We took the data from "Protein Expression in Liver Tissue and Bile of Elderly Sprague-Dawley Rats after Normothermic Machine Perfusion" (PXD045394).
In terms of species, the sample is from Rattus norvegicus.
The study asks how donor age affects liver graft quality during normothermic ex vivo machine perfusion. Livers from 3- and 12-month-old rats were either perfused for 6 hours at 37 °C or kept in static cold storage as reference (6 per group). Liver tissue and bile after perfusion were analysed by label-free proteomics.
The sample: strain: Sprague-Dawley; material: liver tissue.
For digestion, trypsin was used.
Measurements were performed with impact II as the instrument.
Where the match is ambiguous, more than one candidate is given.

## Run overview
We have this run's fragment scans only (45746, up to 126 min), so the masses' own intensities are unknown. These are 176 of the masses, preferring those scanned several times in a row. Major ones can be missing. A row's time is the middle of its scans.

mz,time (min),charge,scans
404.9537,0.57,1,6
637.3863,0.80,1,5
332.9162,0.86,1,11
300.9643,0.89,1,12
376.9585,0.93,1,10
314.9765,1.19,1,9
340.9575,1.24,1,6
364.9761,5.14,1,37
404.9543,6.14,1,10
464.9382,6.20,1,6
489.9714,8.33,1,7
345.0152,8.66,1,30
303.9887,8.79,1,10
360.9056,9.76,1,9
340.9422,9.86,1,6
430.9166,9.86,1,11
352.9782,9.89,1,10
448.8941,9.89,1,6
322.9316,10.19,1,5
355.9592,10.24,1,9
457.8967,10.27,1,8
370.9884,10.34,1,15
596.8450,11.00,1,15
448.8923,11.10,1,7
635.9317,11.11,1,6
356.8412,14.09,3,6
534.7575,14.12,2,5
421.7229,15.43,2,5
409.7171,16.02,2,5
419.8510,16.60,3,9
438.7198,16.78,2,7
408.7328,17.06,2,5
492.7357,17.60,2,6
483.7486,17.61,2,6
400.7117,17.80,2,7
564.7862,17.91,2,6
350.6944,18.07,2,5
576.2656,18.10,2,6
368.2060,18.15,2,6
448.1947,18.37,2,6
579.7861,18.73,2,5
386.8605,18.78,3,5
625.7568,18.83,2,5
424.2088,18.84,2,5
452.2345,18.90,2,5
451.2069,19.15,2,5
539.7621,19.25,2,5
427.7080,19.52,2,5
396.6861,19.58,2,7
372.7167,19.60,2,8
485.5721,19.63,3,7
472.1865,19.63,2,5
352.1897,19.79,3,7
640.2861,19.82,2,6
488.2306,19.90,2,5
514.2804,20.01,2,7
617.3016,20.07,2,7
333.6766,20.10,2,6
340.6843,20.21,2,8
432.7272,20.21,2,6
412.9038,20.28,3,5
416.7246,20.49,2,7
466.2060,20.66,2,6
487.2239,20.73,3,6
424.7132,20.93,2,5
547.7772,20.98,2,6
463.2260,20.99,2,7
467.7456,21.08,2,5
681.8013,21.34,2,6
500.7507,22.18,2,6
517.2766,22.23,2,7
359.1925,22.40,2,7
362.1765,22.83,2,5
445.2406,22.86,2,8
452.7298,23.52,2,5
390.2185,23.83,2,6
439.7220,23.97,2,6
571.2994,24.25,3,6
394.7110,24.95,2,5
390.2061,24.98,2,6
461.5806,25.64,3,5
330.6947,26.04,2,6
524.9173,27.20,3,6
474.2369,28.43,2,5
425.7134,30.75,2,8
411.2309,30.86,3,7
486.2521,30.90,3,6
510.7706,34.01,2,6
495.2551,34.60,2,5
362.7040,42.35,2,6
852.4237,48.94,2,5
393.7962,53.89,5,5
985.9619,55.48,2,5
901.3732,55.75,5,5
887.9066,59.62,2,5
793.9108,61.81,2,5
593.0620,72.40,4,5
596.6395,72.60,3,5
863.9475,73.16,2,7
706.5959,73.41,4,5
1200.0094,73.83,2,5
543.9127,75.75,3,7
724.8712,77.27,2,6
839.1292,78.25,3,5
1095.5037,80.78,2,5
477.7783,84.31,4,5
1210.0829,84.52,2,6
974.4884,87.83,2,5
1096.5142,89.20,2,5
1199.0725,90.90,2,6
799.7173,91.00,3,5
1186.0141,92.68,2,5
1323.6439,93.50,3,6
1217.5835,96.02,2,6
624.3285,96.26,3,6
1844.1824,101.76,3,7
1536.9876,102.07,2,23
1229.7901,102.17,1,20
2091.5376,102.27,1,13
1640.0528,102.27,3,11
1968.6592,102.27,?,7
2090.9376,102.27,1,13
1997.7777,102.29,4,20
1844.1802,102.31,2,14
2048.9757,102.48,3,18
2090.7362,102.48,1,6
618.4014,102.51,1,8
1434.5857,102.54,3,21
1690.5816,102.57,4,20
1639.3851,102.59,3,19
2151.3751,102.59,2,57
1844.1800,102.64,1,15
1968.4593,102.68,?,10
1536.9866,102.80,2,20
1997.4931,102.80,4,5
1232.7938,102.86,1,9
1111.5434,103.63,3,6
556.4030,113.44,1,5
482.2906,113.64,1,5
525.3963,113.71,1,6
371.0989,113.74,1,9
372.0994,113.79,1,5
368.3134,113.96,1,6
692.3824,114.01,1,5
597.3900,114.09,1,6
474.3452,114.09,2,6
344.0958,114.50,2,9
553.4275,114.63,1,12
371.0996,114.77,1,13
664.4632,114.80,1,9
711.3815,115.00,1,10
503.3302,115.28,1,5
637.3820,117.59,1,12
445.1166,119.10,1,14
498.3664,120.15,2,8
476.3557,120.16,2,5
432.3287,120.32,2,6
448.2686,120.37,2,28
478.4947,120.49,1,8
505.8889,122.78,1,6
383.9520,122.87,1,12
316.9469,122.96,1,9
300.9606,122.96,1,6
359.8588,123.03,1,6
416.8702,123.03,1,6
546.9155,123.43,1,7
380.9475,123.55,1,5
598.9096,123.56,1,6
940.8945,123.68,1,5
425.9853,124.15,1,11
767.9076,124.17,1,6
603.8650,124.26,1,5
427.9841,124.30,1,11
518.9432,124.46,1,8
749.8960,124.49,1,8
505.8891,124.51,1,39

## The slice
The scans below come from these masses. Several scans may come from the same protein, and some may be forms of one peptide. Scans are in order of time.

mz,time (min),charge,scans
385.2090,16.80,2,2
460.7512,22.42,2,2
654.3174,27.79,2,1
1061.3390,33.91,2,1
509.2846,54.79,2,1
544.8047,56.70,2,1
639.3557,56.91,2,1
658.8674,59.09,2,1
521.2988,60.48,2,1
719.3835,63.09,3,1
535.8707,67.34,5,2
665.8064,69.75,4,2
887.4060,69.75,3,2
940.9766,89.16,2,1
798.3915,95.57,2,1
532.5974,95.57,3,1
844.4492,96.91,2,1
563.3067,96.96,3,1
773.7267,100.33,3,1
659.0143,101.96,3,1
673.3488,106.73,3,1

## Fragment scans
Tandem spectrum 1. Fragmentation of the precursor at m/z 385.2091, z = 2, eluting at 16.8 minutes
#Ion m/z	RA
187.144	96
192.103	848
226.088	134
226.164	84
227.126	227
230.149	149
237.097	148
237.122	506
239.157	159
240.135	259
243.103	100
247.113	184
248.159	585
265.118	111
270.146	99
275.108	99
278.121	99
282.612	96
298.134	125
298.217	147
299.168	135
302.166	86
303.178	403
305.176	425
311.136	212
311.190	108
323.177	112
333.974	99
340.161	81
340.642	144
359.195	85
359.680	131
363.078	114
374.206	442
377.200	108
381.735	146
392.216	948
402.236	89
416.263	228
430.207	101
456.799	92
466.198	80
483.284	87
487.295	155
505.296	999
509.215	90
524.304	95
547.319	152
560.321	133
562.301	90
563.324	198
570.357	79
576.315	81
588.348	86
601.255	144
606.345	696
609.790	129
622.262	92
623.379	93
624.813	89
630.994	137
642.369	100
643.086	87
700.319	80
Top hit: YTLSGTK
Conf.: 98%
From: Glutaryl-CoA dehydrogenase, mitochondrial (Gcdh, A6IY64)
Assignments: 230.15 (y2-H2O) | 237.12 (a2) | 248.16 (y2) | 265.12 (b2) | 305.18 (y3) | 359.20 (int TLSG) | 374.21 (y4-H2O) | 392.22 (y4) | 487.30 (y5-H2O) | 505.30 (y5) | 606.35 (y6)

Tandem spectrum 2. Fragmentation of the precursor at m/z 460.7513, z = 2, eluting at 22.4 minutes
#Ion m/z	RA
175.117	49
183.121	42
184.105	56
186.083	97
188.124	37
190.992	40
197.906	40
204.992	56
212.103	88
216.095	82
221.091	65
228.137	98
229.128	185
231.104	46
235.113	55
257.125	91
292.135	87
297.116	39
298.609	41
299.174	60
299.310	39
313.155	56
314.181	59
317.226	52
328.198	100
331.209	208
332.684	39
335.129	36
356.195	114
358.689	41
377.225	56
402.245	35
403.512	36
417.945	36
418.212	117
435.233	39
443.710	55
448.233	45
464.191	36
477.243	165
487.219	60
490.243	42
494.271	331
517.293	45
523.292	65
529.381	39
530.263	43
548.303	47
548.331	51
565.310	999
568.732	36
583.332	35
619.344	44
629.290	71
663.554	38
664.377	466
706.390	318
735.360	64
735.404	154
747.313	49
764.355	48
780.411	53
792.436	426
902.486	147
Top hit: GAGAVAYGVR
Conf.: 99%
From: Prohibitin-2 (Phb2, Q5XIH7)
Assignments: 175.12 (y1) | 221.09 (int YG) | 228.14 (int GAV) | 229.13 (a4) | 257.13 (b4) | 299.17 (int AGAV) | 314.18 (y3-NH3) | 328.20 (a5) | 331.21 (y3) | 356.20 (b5) | 477.24 (y4-NH3) | 494.27 (y4) | 565.31 (y5) | 664.38 (y6) | 792.44 (y8)

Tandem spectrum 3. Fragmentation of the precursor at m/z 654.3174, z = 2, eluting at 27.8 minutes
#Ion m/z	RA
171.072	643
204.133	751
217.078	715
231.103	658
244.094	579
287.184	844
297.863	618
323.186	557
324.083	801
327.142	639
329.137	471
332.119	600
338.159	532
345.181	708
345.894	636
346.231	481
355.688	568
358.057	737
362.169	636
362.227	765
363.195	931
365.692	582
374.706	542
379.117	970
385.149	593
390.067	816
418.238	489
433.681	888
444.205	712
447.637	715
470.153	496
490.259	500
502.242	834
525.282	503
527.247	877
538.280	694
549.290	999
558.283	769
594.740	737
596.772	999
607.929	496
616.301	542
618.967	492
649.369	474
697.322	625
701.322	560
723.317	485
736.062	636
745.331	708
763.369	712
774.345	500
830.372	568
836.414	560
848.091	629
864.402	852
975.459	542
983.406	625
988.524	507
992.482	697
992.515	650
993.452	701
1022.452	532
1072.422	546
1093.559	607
Top hit: SEVQTDVSVDTK
Conf.: 98%
From: Twinfilin-1 (Twf1, Q5RJR2)
Assignments: 217.08 (b2) | 345.18 (y3-H2O) | 363.20 (y3) | 444.21 (b4) | 527.25 (b5-H2O) | 549.29 (y5) | 763.37 (y7) | 975.46 (y9-NH3) | 992.48 (y9)

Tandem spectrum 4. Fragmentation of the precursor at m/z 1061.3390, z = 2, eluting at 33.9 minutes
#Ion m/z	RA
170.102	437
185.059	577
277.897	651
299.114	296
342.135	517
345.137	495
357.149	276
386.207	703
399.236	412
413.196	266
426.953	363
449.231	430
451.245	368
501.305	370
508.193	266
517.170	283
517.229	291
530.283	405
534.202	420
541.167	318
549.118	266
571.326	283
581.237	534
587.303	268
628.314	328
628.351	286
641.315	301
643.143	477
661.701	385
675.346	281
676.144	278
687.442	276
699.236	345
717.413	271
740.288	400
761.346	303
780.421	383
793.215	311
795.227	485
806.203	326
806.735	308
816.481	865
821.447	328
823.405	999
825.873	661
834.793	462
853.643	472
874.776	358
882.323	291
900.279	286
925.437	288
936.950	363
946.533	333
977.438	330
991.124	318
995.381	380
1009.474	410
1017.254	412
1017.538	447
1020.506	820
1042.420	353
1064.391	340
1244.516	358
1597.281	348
Top hit: unassigned

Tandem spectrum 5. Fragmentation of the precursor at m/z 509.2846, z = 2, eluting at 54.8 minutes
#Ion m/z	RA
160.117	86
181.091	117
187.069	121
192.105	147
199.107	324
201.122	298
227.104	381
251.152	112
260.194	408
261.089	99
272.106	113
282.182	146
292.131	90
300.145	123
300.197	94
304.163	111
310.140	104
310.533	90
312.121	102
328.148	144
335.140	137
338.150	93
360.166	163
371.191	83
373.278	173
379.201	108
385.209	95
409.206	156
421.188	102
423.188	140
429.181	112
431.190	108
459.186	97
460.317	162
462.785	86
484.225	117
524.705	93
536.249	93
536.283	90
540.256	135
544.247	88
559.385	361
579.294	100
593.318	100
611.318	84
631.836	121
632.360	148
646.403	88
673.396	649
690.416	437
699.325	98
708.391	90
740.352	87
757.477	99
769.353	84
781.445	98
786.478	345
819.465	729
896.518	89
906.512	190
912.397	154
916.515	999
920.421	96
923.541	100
Top hit: TPEMVSLLK
Conf.: 99%
From: Glutaryl-CoA dehydrogenase, mitochondrial (Gcdh, A6IY64)
Assignments: 199.11 (b2) | 201.12 (int SL) | 227.10 (int PE) | 260.19 (y2) | 261.09 (int EM) | 310.14 (b3-H2O) | 328.15 (b3) | 373.28 (y3) | 459.19 (b4) | 460.32 (y4) | 540.26 (b5-H2O) | 559.39 (y5) | 673.40 (y6-NH3) | 690.42 (y6) | 740.35 (b7-H2O) | 819.47 (y7) | 916.52 (y8)

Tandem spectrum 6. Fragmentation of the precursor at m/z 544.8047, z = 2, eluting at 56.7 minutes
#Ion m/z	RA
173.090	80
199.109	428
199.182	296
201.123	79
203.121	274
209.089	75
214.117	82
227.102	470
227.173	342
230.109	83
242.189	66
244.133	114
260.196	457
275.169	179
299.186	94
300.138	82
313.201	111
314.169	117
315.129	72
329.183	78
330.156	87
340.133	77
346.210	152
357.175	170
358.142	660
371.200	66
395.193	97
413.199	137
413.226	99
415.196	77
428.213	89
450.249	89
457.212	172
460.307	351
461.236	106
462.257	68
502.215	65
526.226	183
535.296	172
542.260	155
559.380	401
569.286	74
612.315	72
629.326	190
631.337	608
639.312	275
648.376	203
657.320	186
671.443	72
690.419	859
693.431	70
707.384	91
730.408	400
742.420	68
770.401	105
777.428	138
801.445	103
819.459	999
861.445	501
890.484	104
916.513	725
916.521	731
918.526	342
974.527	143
Against scan 5, this peptide measures about 71.04 Da heavier. Shared peaks include that scan's y2, y4, y5, y6, y7 and y8.
Top hit: ATPEMVSLLK
Conf.: 99%
From: Glutaryl-CoA dehydrogenase, mitochondrial (Gcdh, A6IY64)
Assignments: 173.09 (b2) | 260.20 (y2) | 340.13 (int PEM-H2O) | 358.14 (int PEM) | 450.25 (y8-NH3++) | 457.21 (int PEMV) | 460.31 (y4) | 559.38 (y5) | 690.42 (y6) | 801.45 (y7-H2O) | 819.46 (y7) | 916.52 (y8)

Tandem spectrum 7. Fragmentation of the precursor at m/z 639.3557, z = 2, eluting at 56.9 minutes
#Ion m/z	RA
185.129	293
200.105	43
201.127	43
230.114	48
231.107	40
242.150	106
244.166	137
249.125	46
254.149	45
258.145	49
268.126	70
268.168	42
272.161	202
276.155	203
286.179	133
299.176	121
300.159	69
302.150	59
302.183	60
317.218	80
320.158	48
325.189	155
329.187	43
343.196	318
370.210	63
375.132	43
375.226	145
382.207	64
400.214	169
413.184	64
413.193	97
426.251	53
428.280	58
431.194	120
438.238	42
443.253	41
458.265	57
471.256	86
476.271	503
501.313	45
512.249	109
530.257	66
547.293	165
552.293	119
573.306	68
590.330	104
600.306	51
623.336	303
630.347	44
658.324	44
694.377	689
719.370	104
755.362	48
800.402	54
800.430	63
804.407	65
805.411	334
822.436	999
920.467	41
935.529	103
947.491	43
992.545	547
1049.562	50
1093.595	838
Top hit: AITGIQAFTVEK
Conf.: 99%
From: Glutaryl-CoA dehydrogenase, mitochondrial (Gcdh, A6IY64)
Assignments: 185.13 (b2) | 200.11 (int QA) | 242.15 (int IQ) | 249.13 (int FT) | 254.15 (int ITG-H2O) | 258.15 (y2-H2O) | 268.17 (b3-H2O) | 272.16 (int ITG) | 276.16 (y2) | 286.18 (b3) | 302.15 (int AFT-H2O) | 320.16 (int AFT) | 325.19 (b4-H2O) | 343.20 (b4) | 370.21 (int GIQA) | 375.23 (y3) | 458.27 (y4-H2O) | 476.27 (y4) | 547.29 (y10++) | 623.34 (y5) | 630.35 (precursor-H2O++) | 694.38 (y6) | 805.41 (y7-NH3) | 822.44 (y7) | 935.53 (y8) | 992.55 (y9) | 1093.60 (y10)

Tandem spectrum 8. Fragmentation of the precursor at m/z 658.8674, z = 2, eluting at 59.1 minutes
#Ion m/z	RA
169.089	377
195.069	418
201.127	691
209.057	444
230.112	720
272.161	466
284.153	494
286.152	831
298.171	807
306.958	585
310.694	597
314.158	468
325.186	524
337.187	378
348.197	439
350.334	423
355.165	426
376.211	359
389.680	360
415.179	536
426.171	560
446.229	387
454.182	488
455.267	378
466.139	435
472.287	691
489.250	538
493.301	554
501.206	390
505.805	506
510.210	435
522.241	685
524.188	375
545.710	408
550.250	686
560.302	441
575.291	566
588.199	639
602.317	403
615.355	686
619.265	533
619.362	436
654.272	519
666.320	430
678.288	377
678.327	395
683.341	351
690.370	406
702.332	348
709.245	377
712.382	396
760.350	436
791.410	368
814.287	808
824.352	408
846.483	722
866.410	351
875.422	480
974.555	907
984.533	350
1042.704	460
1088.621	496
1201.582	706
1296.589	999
Top hit: QTLQGVAFPISR
Conf.: 70%
From: Twinfilin-1 (Twf1, Q5RJR2), if the peptide is right
Assignments: 230.11 (b2) | 325.19 (b3-H2O) | 337.19 (y6-NH3++) | 455.27 (y4-NH3) | 472.29 (y4) | 619.36 (y5) | 846.48 (y8) | 974.56 (y9)

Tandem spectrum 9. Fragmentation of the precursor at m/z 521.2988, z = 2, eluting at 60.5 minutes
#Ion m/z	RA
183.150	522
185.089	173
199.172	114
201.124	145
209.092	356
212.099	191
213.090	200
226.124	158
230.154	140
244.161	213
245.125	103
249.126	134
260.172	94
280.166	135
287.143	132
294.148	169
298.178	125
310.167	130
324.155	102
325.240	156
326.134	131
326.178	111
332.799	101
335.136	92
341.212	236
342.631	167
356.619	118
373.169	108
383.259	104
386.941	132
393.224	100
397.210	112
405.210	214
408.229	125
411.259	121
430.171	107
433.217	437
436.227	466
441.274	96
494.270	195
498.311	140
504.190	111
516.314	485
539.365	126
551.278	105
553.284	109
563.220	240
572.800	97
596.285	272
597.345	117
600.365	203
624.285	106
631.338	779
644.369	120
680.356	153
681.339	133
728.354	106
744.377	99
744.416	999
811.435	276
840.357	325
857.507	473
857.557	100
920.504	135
Top hit: SPLLDIVER
Conf.: 99%
From: Twinfilin-1 (Twf1, Q5RJR2)
Assignments: 185.09 (b2) | 280.17 (b3-H2O) | 298.18 (b3) | 411.26 (b4) | 498.31 (y4-H2O) | 516.31 (y4) | 631.34 (y5) | 744.42 (y6) | 857.51 (y7)

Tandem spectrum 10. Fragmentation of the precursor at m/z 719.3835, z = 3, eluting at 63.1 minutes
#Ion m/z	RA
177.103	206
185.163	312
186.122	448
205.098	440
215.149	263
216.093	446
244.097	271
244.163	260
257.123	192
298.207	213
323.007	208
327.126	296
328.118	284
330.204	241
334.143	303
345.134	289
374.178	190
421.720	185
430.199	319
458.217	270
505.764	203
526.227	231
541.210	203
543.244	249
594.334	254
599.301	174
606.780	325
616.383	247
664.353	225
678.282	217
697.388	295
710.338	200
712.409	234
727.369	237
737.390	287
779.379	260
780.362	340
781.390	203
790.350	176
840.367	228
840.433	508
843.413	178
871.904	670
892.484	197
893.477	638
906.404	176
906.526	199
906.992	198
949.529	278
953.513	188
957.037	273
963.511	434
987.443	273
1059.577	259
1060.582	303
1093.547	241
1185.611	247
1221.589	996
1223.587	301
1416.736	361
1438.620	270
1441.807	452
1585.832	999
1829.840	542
Top hit: NETIILANTENTELKDLPK
Conf.: 90%
From: Twinfilin-1 (Twf1, Q5RJR2)
Assignments: 216.09 (a2) | 244.10 (b2) | 244.16 (y2) | 327.13 (b3-H2O) | 328.12 (b3-NH3) | 345.13 (b3) | 458.22 (b4) | 906.53 (y16++) | 953.51 (b9-NH3) | 957.04 (y17++) | 1585.83 (y14)

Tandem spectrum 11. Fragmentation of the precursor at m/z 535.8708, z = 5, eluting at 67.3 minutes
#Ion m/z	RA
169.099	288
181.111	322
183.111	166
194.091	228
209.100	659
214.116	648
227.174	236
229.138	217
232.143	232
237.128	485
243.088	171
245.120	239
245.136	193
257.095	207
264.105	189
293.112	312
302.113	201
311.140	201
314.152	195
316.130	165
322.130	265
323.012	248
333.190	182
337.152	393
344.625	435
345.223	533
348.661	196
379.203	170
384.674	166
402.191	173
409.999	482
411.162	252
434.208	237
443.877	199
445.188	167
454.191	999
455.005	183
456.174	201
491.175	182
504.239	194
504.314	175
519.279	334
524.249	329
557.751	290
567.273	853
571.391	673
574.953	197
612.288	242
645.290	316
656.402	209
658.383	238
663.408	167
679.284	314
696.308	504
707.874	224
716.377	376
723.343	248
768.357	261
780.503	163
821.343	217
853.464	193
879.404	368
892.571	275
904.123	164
Top hit: HAMNLEAVNTYEGTHDIHALILGR
Conf.: 90%
From: Glutaryl-CoA dehydrogenase, mitochondrial (Gcdh, A6IY64)
Assignments: 181.11 (a2) | 209.10 (b2) | 232.14 (y2) | 322.13 (b3-H2O) | 345.22 (y3) | 348.66 (b6++) | 411.16 (int GTHD) | 454.19 (b4) | 567.27 (b5) | 571.39 (y5) | 679.28 (b6-NH3) | 696.31 (b6) | 707.87 (y13-NH3++) | 716.38 (y13++) | 892.57 (y8)

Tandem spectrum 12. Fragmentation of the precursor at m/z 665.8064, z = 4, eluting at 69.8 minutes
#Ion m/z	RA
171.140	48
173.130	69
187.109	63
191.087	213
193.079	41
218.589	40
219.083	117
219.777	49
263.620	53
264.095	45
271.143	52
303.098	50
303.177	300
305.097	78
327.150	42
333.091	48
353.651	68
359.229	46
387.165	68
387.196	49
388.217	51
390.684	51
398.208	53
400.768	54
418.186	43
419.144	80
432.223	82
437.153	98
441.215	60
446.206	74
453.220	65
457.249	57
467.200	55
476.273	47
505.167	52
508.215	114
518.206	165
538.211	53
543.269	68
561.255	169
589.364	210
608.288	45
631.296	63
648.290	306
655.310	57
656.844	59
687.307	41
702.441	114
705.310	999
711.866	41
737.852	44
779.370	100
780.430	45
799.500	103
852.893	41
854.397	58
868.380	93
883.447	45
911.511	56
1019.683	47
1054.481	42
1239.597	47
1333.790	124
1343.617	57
Top hit: SMMSVQSSLVMHPIYTYGSEEQR
Conf.: 90%
From: Glutaryl-CoA dehydrogenase, mitochondrial (Gcdh, A6IY64)
Assignments: 187.11 (int SV) | 191.09 (a2) | 219.08 (b2) | 303.18 (y2) | 419.14 (b4-H2O) | 432.22 (y3) | 437.15 (b4) | 446.21 (int MSVQ) | 518.21 (b5-H2O) | 561.26 (y4) | 608.29 (y15+++) | 648.29 (y5) | 687.31 (y6-H2O) | 705.31 (y6) | 868.38 (y7) | 1054.48 (y18-NH3++)

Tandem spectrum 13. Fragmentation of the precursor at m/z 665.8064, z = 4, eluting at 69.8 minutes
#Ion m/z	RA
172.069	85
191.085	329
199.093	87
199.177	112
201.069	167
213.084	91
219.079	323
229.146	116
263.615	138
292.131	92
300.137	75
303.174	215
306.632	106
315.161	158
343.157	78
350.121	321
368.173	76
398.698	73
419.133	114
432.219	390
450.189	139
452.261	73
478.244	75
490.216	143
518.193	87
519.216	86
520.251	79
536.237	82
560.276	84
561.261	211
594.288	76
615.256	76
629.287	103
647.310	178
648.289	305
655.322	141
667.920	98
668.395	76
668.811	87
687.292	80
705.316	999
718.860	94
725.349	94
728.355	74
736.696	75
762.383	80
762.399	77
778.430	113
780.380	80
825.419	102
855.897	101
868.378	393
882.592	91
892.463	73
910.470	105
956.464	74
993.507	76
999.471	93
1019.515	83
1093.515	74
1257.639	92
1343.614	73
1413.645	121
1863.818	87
Same precursor as scan 12 and at about the same time. Shared peaks include that scan's b2, y2, y3, y4, y5, y6 and y7.
Top hit: SMMSVQSSLVMHPIYTYGSEEQR
Conf.: 90%
From: Glutaryl-CoA dehydrogenase, mitochondrial (Gcdh, A6IY64)
Assignments: 191.09 (a2) | 201.07 (b2-H2O) | 219.08 (b2) | 303.17 (y2) | 350.12 (b3) | 368.17 (int VMH) | 432.22 (y3) | 561.26 (y4) | 648.29 (y5) | 705.32 (y6) | 868.38 (y7)

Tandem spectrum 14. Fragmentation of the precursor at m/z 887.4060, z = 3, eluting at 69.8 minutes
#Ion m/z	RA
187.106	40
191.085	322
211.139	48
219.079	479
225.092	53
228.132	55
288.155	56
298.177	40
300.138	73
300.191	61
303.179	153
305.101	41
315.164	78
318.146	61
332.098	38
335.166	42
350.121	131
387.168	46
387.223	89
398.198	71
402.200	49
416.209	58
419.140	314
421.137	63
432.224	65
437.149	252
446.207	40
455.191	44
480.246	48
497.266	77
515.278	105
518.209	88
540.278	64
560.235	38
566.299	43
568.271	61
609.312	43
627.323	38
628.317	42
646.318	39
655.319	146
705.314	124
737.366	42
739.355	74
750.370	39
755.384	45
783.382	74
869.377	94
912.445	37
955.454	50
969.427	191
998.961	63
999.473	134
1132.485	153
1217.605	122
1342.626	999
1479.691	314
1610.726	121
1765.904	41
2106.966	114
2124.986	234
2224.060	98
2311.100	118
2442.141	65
Same neutral mass as scan 12, in a different charge state and at about the same time. Shared peaks include scan 12's b2, b4, y2, y3 and y6.
Top hit: SMMSVQSSLVMHPIYTYGSEEQR
Conf.: 99%
From: Glutaryl-CoA dehydrogenase, mitochondrial (Gcdh, A6IY64)
Assignments: 187.11 (int SV) | 191.09 (a2) | 219.08 (b2) | 228.13 (int VQ) | 288.16 (int SSL) | 300.14 (int MSV-H2O) | 300.19 (int SLV) | 303.18 (y2) | 315.16 (int SVQ) | 318.15 (int MSV) | 350.12 (b3) | 387.22 (int SSLV) | 402.20 (int SVQS) | 419.14 (b4-H2O) | 432.22 (y3) | 437.15 (b4) | 446.21 (int MSVQ) | 518.21 (b5-H2O) | 705.31 (y6) | 955.45 (y16++) | 969.43 (y8) | 998.96 (y17++) | 1132.49 (y9) | 1342.63 (y11) | 1479.69 (y12) | 1610.73 (y13) | 2106.97 (y18-H2O) | 2124.99 (y18) | 2224.06 (y19) | 2311.10 (y20) | 2442.14 (y21)

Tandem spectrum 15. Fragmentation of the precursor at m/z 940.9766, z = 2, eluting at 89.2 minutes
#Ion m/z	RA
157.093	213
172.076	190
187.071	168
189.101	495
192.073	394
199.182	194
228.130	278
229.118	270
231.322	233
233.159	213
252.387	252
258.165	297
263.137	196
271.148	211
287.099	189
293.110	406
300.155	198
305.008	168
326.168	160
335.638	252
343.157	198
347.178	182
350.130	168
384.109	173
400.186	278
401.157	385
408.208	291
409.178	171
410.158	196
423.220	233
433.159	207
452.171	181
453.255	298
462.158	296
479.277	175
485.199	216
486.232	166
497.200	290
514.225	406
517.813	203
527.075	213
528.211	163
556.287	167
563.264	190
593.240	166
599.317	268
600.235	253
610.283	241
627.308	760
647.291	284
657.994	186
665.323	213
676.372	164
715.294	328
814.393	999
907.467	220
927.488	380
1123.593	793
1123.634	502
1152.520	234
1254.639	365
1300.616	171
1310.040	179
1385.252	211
Top hit: LNDGNLMPVLGFGTFASK
Conf.: 90%
From: Aldo-keto reductase family 1 member C15 (Akr1c15, D3ZF77)
Assignments: 228.13 (b2) | 287.10 (int NDG) | 343.16 (b3) | 400.19 (b4) | 486.23 (a5) | 497.20 (b5-NH3) | 514.23 (b5) | 610.28 (b6-NH3) | 627.31 (b6) | 814.39 (y8) | 927.49 (y9) | 1123.63 (y11) | 1254.64 (y12)

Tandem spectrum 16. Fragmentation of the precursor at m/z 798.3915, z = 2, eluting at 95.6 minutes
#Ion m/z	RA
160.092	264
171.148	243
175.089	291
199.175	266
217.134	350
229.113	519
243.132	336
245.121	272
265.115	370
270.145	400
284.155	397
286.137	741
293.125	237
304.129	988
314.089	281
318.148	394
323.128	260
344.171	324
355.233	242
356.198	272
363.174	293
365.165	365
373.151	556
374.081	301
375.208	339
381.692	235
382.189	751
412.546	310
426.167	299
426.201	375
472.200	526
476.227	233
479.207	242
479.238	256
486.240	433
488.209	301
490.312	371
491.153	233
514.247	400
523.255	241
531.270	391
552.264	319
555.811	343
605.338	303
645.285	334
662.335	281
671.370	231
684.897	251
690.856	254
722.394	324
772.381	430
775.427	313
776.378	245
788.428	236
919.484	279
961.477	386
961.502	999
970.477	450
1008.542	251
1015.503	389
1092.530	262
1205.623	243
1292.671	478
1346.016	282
Top hit: TAMSLMADLGDLMVK
Conf.: 99%
From: 1-acyl-sn-glycerol-3-phosphate acyltransferase (Agpat2, A6JTG5)
Assignments: 304.13 (b3) | 373.15 (b4-H2O) | 486.24 (b5-H2O) | 490.31 (y4) | 605.34 (y5) | 775.43 (y7) | 961.50 (y9) | 1092.53 (y10) | 1205.62 (y11) | 1292.67 (y12)

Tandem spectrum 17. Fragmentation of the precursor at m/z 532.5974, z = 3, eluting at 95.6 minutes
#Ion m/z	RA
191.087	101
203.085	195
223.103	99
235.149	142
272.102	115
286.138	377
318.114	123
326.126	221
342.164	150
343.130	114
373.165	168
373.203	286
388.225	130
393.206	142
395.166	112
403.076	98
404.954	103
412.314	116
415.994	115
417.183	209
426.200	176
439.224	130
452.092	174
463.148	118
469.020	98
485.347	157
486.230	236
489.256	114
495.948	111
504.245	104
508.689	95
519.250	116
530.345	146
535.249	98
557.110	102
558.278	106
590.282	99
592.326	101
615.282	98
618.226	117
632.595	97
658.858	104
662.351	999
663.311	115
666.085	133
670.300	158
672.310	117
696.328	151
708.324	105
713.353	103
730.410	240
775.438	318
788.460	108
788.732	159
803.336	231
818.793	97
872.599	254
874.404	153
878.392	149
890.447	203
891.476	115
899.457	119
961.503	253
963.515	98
Top hit: TAMSLMADLGDLMVK
Conf.: 90%
From: 1-acyl-sn-glycerol-3-phosphate acyltransferase (Agpat2, A6JTG5)
Assignments: 286.14 (int DLG) | 318.11 (int MAD) | 388.23 (y7++) | 486.23 (b5-H2O) | 504.25 (b5) | 662.35 (y6) | 775.44 (y7) | 803.34 (b8-H2O) | 890.45 (y8) | 961.50 (y9)

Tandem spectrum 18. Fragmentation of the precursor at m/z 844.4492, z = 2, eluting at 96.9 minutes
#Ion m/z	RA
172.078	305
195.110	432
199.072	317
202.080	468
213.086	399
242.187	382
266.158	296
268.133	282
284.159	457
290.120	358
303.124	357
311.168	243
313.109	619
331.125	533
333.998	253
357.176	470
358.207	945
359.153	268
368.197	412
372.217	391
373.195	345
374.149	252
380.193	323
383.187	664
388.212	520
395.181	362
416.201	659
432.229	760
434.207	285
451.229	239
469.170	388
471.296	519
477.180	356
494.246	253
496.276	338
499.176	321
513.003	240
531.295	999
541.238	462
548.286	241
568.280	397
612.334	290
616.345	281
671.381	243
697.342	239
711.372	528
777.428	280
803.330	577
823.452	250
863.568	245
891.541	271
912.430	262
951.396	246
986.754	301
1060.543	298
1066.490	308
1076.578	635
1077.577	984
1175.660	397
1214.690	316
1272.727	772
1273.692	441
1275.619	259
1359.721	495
Top hit: ITNSPVADLFVVWAR
Conf.: 90%
From: Glutaryl-CoA dehydrogenase, mitochondrial (Gcdh, A6IY64)
Assignments: 311.17 (b3-H2O) | 388.21 (a4) | 416.20 (b4) | 432.23 (y3) | 531.30 (y4) | 612.33 (b6) | 777.43 (y6) | 1076.58 (y9) | 1175.66 (y10) | 1359.72 (y12)

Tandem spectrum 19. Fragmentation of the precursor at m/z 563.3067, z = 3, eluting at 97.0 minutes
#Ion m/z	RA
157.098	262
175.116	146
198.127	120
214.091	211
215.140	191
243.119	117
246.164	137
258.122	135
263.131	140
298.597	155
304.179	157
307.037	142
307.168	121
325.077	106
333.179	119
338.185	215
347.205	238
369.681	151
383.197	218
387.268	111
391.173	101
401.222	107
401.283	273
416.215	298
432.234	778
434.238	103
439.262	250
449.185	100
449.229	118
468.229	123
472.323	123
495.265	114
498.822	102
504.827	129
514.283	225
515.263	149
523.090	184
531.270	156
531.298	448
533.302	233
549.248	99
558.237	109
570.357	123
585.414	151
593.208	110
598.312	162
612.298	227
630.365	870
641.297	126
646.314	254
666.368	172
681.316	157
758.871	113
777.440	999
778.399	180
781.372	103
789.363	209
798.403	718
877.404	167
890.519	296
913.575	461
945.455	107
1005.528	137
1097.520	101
The same neutral mass as scan 18, in a different charge state and at about the same time. The peaks in common include that scan's y3, y4 and y6.
Top hit: ITNSPVADLFVVWAR
Conf.: 99%
From: Glutaryl-CoA dehydrogenase, mitochondrial (Gcdh, A6IY64)
Assignments: 175.12 (y1) | 215.14 (b2) | 416.22 (b4) | 432.23 (y3) | 495.27 (b5-H2O) | 514.28 (y4-NH3) | 531.30 (y4) | 630.37 (y5) | 777.44 (y6) | 781.37 (b8-NH3) | 798.40 (b8) | 890.52 (y7)

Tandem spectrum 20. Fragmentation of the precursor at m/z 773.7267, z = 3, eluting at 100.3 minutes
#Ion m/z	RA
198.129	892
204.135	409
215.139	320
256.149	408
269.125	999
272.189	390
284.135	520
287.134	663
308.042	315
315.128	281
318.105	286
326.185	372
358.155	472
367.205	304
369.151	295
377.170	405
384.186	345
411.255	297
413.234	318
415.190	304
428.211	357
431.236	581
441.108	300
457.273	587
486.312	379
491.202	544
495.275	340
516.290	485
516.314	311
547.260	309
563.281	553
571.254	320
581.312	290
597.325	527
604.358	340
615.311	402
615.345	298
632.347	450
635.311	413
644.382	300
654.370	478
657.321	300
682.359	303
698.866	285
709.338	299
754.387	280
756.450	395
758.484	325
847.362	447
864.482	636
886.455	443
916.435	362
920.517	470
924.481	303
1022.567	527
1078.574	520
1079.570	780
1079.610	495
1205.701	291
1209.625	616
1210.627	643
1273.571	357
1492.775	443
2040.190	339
Top hit: GQTLLEGQPWMGTYLQDLLR
Conf.: 90%
From: Collagen type VI alpha 6 chain (Col6a6, D3ZL10)
Assignments: 269.13 (b3-H2O) | 287.13 (b3) | 516.31 (y4) | 644.38 (y5) | 920.52 (y7) | 924.48 (b9) | 1078.57 (y9) | 1209.63 (y10) | 1210.63 (y10 isotope) | 1492.78 (y12)

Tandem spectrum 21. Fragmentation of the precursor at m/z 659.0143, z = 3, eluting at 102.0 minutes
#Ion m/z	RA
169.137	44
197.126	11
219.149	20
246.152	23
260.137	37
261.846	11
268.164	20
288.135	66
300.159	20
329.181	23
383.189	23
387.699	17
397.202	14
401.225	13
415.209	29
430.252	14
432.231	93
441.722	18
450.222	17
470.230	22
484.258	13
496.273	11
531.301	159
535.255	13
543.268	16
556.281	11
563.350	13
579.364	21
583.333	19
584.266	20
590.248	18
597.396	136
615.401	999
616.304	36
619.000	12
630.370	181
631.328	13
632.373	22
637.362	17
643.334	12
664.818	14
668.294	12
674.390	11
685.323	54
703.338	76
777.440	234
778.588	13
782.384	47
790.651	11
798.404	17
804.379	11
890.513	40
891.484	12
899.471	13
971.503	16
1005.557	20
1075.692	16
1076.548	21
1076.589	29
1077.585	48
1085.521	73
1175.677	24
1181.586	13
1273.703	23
Relative to scan 19, this peptide measures about 287.12 Da heavier. The peaks in common include that scan's y3, y4, y5, y6 and y7. Shifted by that mass: that scan's b4 to 703.34 (b6 here), b8 to 1085.52 (b10 here).
Top hit: TWITNSPVADLFVVWAR
Conf.: 99%
From: Glutaryl-CoA dehydrogenase, mitochondrial (Gcdh, A6IY64)
Assignments: 197.13 (int PV) | 246.15 (y2) | 260.14 (a2) | 268.16 (int PVA) | 288.14 (b2) | 329.18 (int ITN) | 383.19 (int PVAD) | 401.23 (b3) | 415.21 (y3-NH3) | 432.23 (y3) | 484.26 (b4-H2O) | 496.27 (int PVADL) | 531.30 (y4) | 616.30 (b5) | 630.37 (y5) | 685.32 (b6-H2O) | 703.34 (b6) | 777.44 (y6) | 782.38 (b7-H2O) | 890.51 (y7) | 899.47 (b8) | 1005.56 (y8) | 1076.59 (y9) | 1085.52 (b10) | 1175.68 (y10) | 1181.59 (b11-NH3)

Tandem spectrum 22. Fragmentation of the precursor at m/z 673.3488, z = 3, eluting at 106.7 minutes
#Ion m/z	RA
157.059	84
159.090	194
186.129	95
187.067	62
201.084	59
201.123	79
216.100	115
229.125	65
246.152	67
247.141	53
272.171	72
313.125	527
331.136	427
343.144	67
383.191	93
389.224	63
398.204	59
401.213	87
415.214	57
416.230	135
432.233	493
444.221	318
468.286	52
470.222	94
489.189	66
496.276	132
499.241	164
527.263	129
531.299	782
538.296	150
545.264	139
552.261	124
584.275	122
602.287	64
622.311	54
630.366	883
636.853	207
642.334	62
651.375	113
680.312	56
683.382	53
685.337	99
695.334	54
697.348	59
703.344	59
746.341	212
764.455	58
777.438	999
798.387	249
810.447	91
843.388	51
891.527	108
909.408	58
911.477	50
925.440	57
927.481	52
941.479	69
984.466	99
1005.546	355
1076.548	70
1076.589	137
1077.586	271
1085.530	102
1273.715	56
Relative to scan 21, this peptide measures about 43.00 Da heavier. The peaks in common include that scan's y2, y3, y4, y5, y6, y8 and y9. Shifted by that mass: scan 21's b2 to 331.14, b3 to 444.22, b6 to 746.34.
Top hit: (+43.01)-TWITNSPVADLFVVWAR
Conf.: 90%
From: Glutaryl-CoA dehydrogenase, mitochondrial (Gcdh, A6IY64)
Assignments: 159.09 (imm. W) | 229.13 (y2-NH3) | 246.15 (y2) | 247.14 (int FV) | 313.13 (b2-H2O) | 331.14 (b2) | 383.19 (int PVAD) | 389.22 (y6++) | 401.21 (int WIT) | 415.21 (y3-NH3) | 416.23 (a3) | 432.23 (y3) | 444.22 (b3) | 496.28 (int PVADL) | 527.26 (b4-H2O) | 531.30 (y4) | 545.26 (b4) | 630.37 (y5) | 636.85 (y11++) | 746.34 (b6) | 777.44 (y6) | 843.39 (b7) | 925.44 (b8-NH3) | 1005.55 (y8) | 1076.59 (y9)

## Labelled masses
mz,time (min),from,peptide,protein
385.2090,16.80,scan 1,YTLSGTK,Gcdh
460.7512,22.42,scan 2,GAGAVAYGVR,Phb2
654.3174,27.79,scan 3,SEVQTDVSVDTK,Twf1
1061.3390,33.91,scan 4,unassigned,-
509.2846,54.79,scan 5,TPEMVSLLK,Gcdh
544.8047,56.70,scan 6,ATPEMVSLLK,Gcdh
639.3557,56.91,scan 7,AITGIQAFTVEK,Gcdh
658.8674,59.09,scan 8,QTLQGVAFPISR (uncertain),"Twf1, if the peptide is right"
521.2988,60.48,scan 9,SPLLDIVER,Twf1
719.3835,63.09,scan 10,NETIILANTENTELKDLPK,Twf1
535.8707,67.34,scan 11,HAMNLEAVNTYEGTHDIHALILGR,Gcdh
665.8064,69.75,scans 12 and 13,SMMSVQSSLVMHPIYTYGSEEQR,Gcdh
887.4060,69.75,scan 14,SMMSVQSSLVMHPIYTYGSEEQR,Gcdh
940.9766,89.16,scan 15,LNDGNLMPVLGFGTFASK,Akr1c15
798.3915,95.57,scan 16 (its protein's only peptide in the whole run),TAMSLMADLGDLMVK,Agpat2 (rests on one peptide)
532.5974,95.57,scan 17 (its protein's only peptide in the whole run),TAMSLMADLGDLMVK,Agpat2 (rests on one peptide)
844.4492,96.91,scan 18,ITNSPVADLFVVWAR,Gcdh
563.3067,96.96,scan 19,ITNSPVADLFVVWAR,Gcdh
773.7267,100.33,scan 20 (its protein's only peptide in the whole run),GQTLLEGQPWMGTYLQDLLR,Col6a6 (rests on one peptide)
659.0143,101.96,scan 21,TWITNSPVADLFVVWAR,Gcdh
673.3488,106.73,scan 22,(+43.01)-TWITNSPVADLFVVWAR,Gcdh

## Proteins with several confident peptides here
- Scans 1, 5, 6, 7, 11, 12, 13, 14, 18, 19, 21 and 22: 8 peptides of Glutaryl-CoA dehydrogenase, mitochondrial (Gcdh, A6IY64). These scans cover residues 148-170, 213-236, 371-380 and 412-447 of its 447 residues.
- Scans 3, 9 and 10: 3 peptides of Twinfilin-1 (Twf1, Q5RJR2). These scans cover residues 160-171, 209-227 and 277-285 of its 350 residues. Scan 8 may belong here too.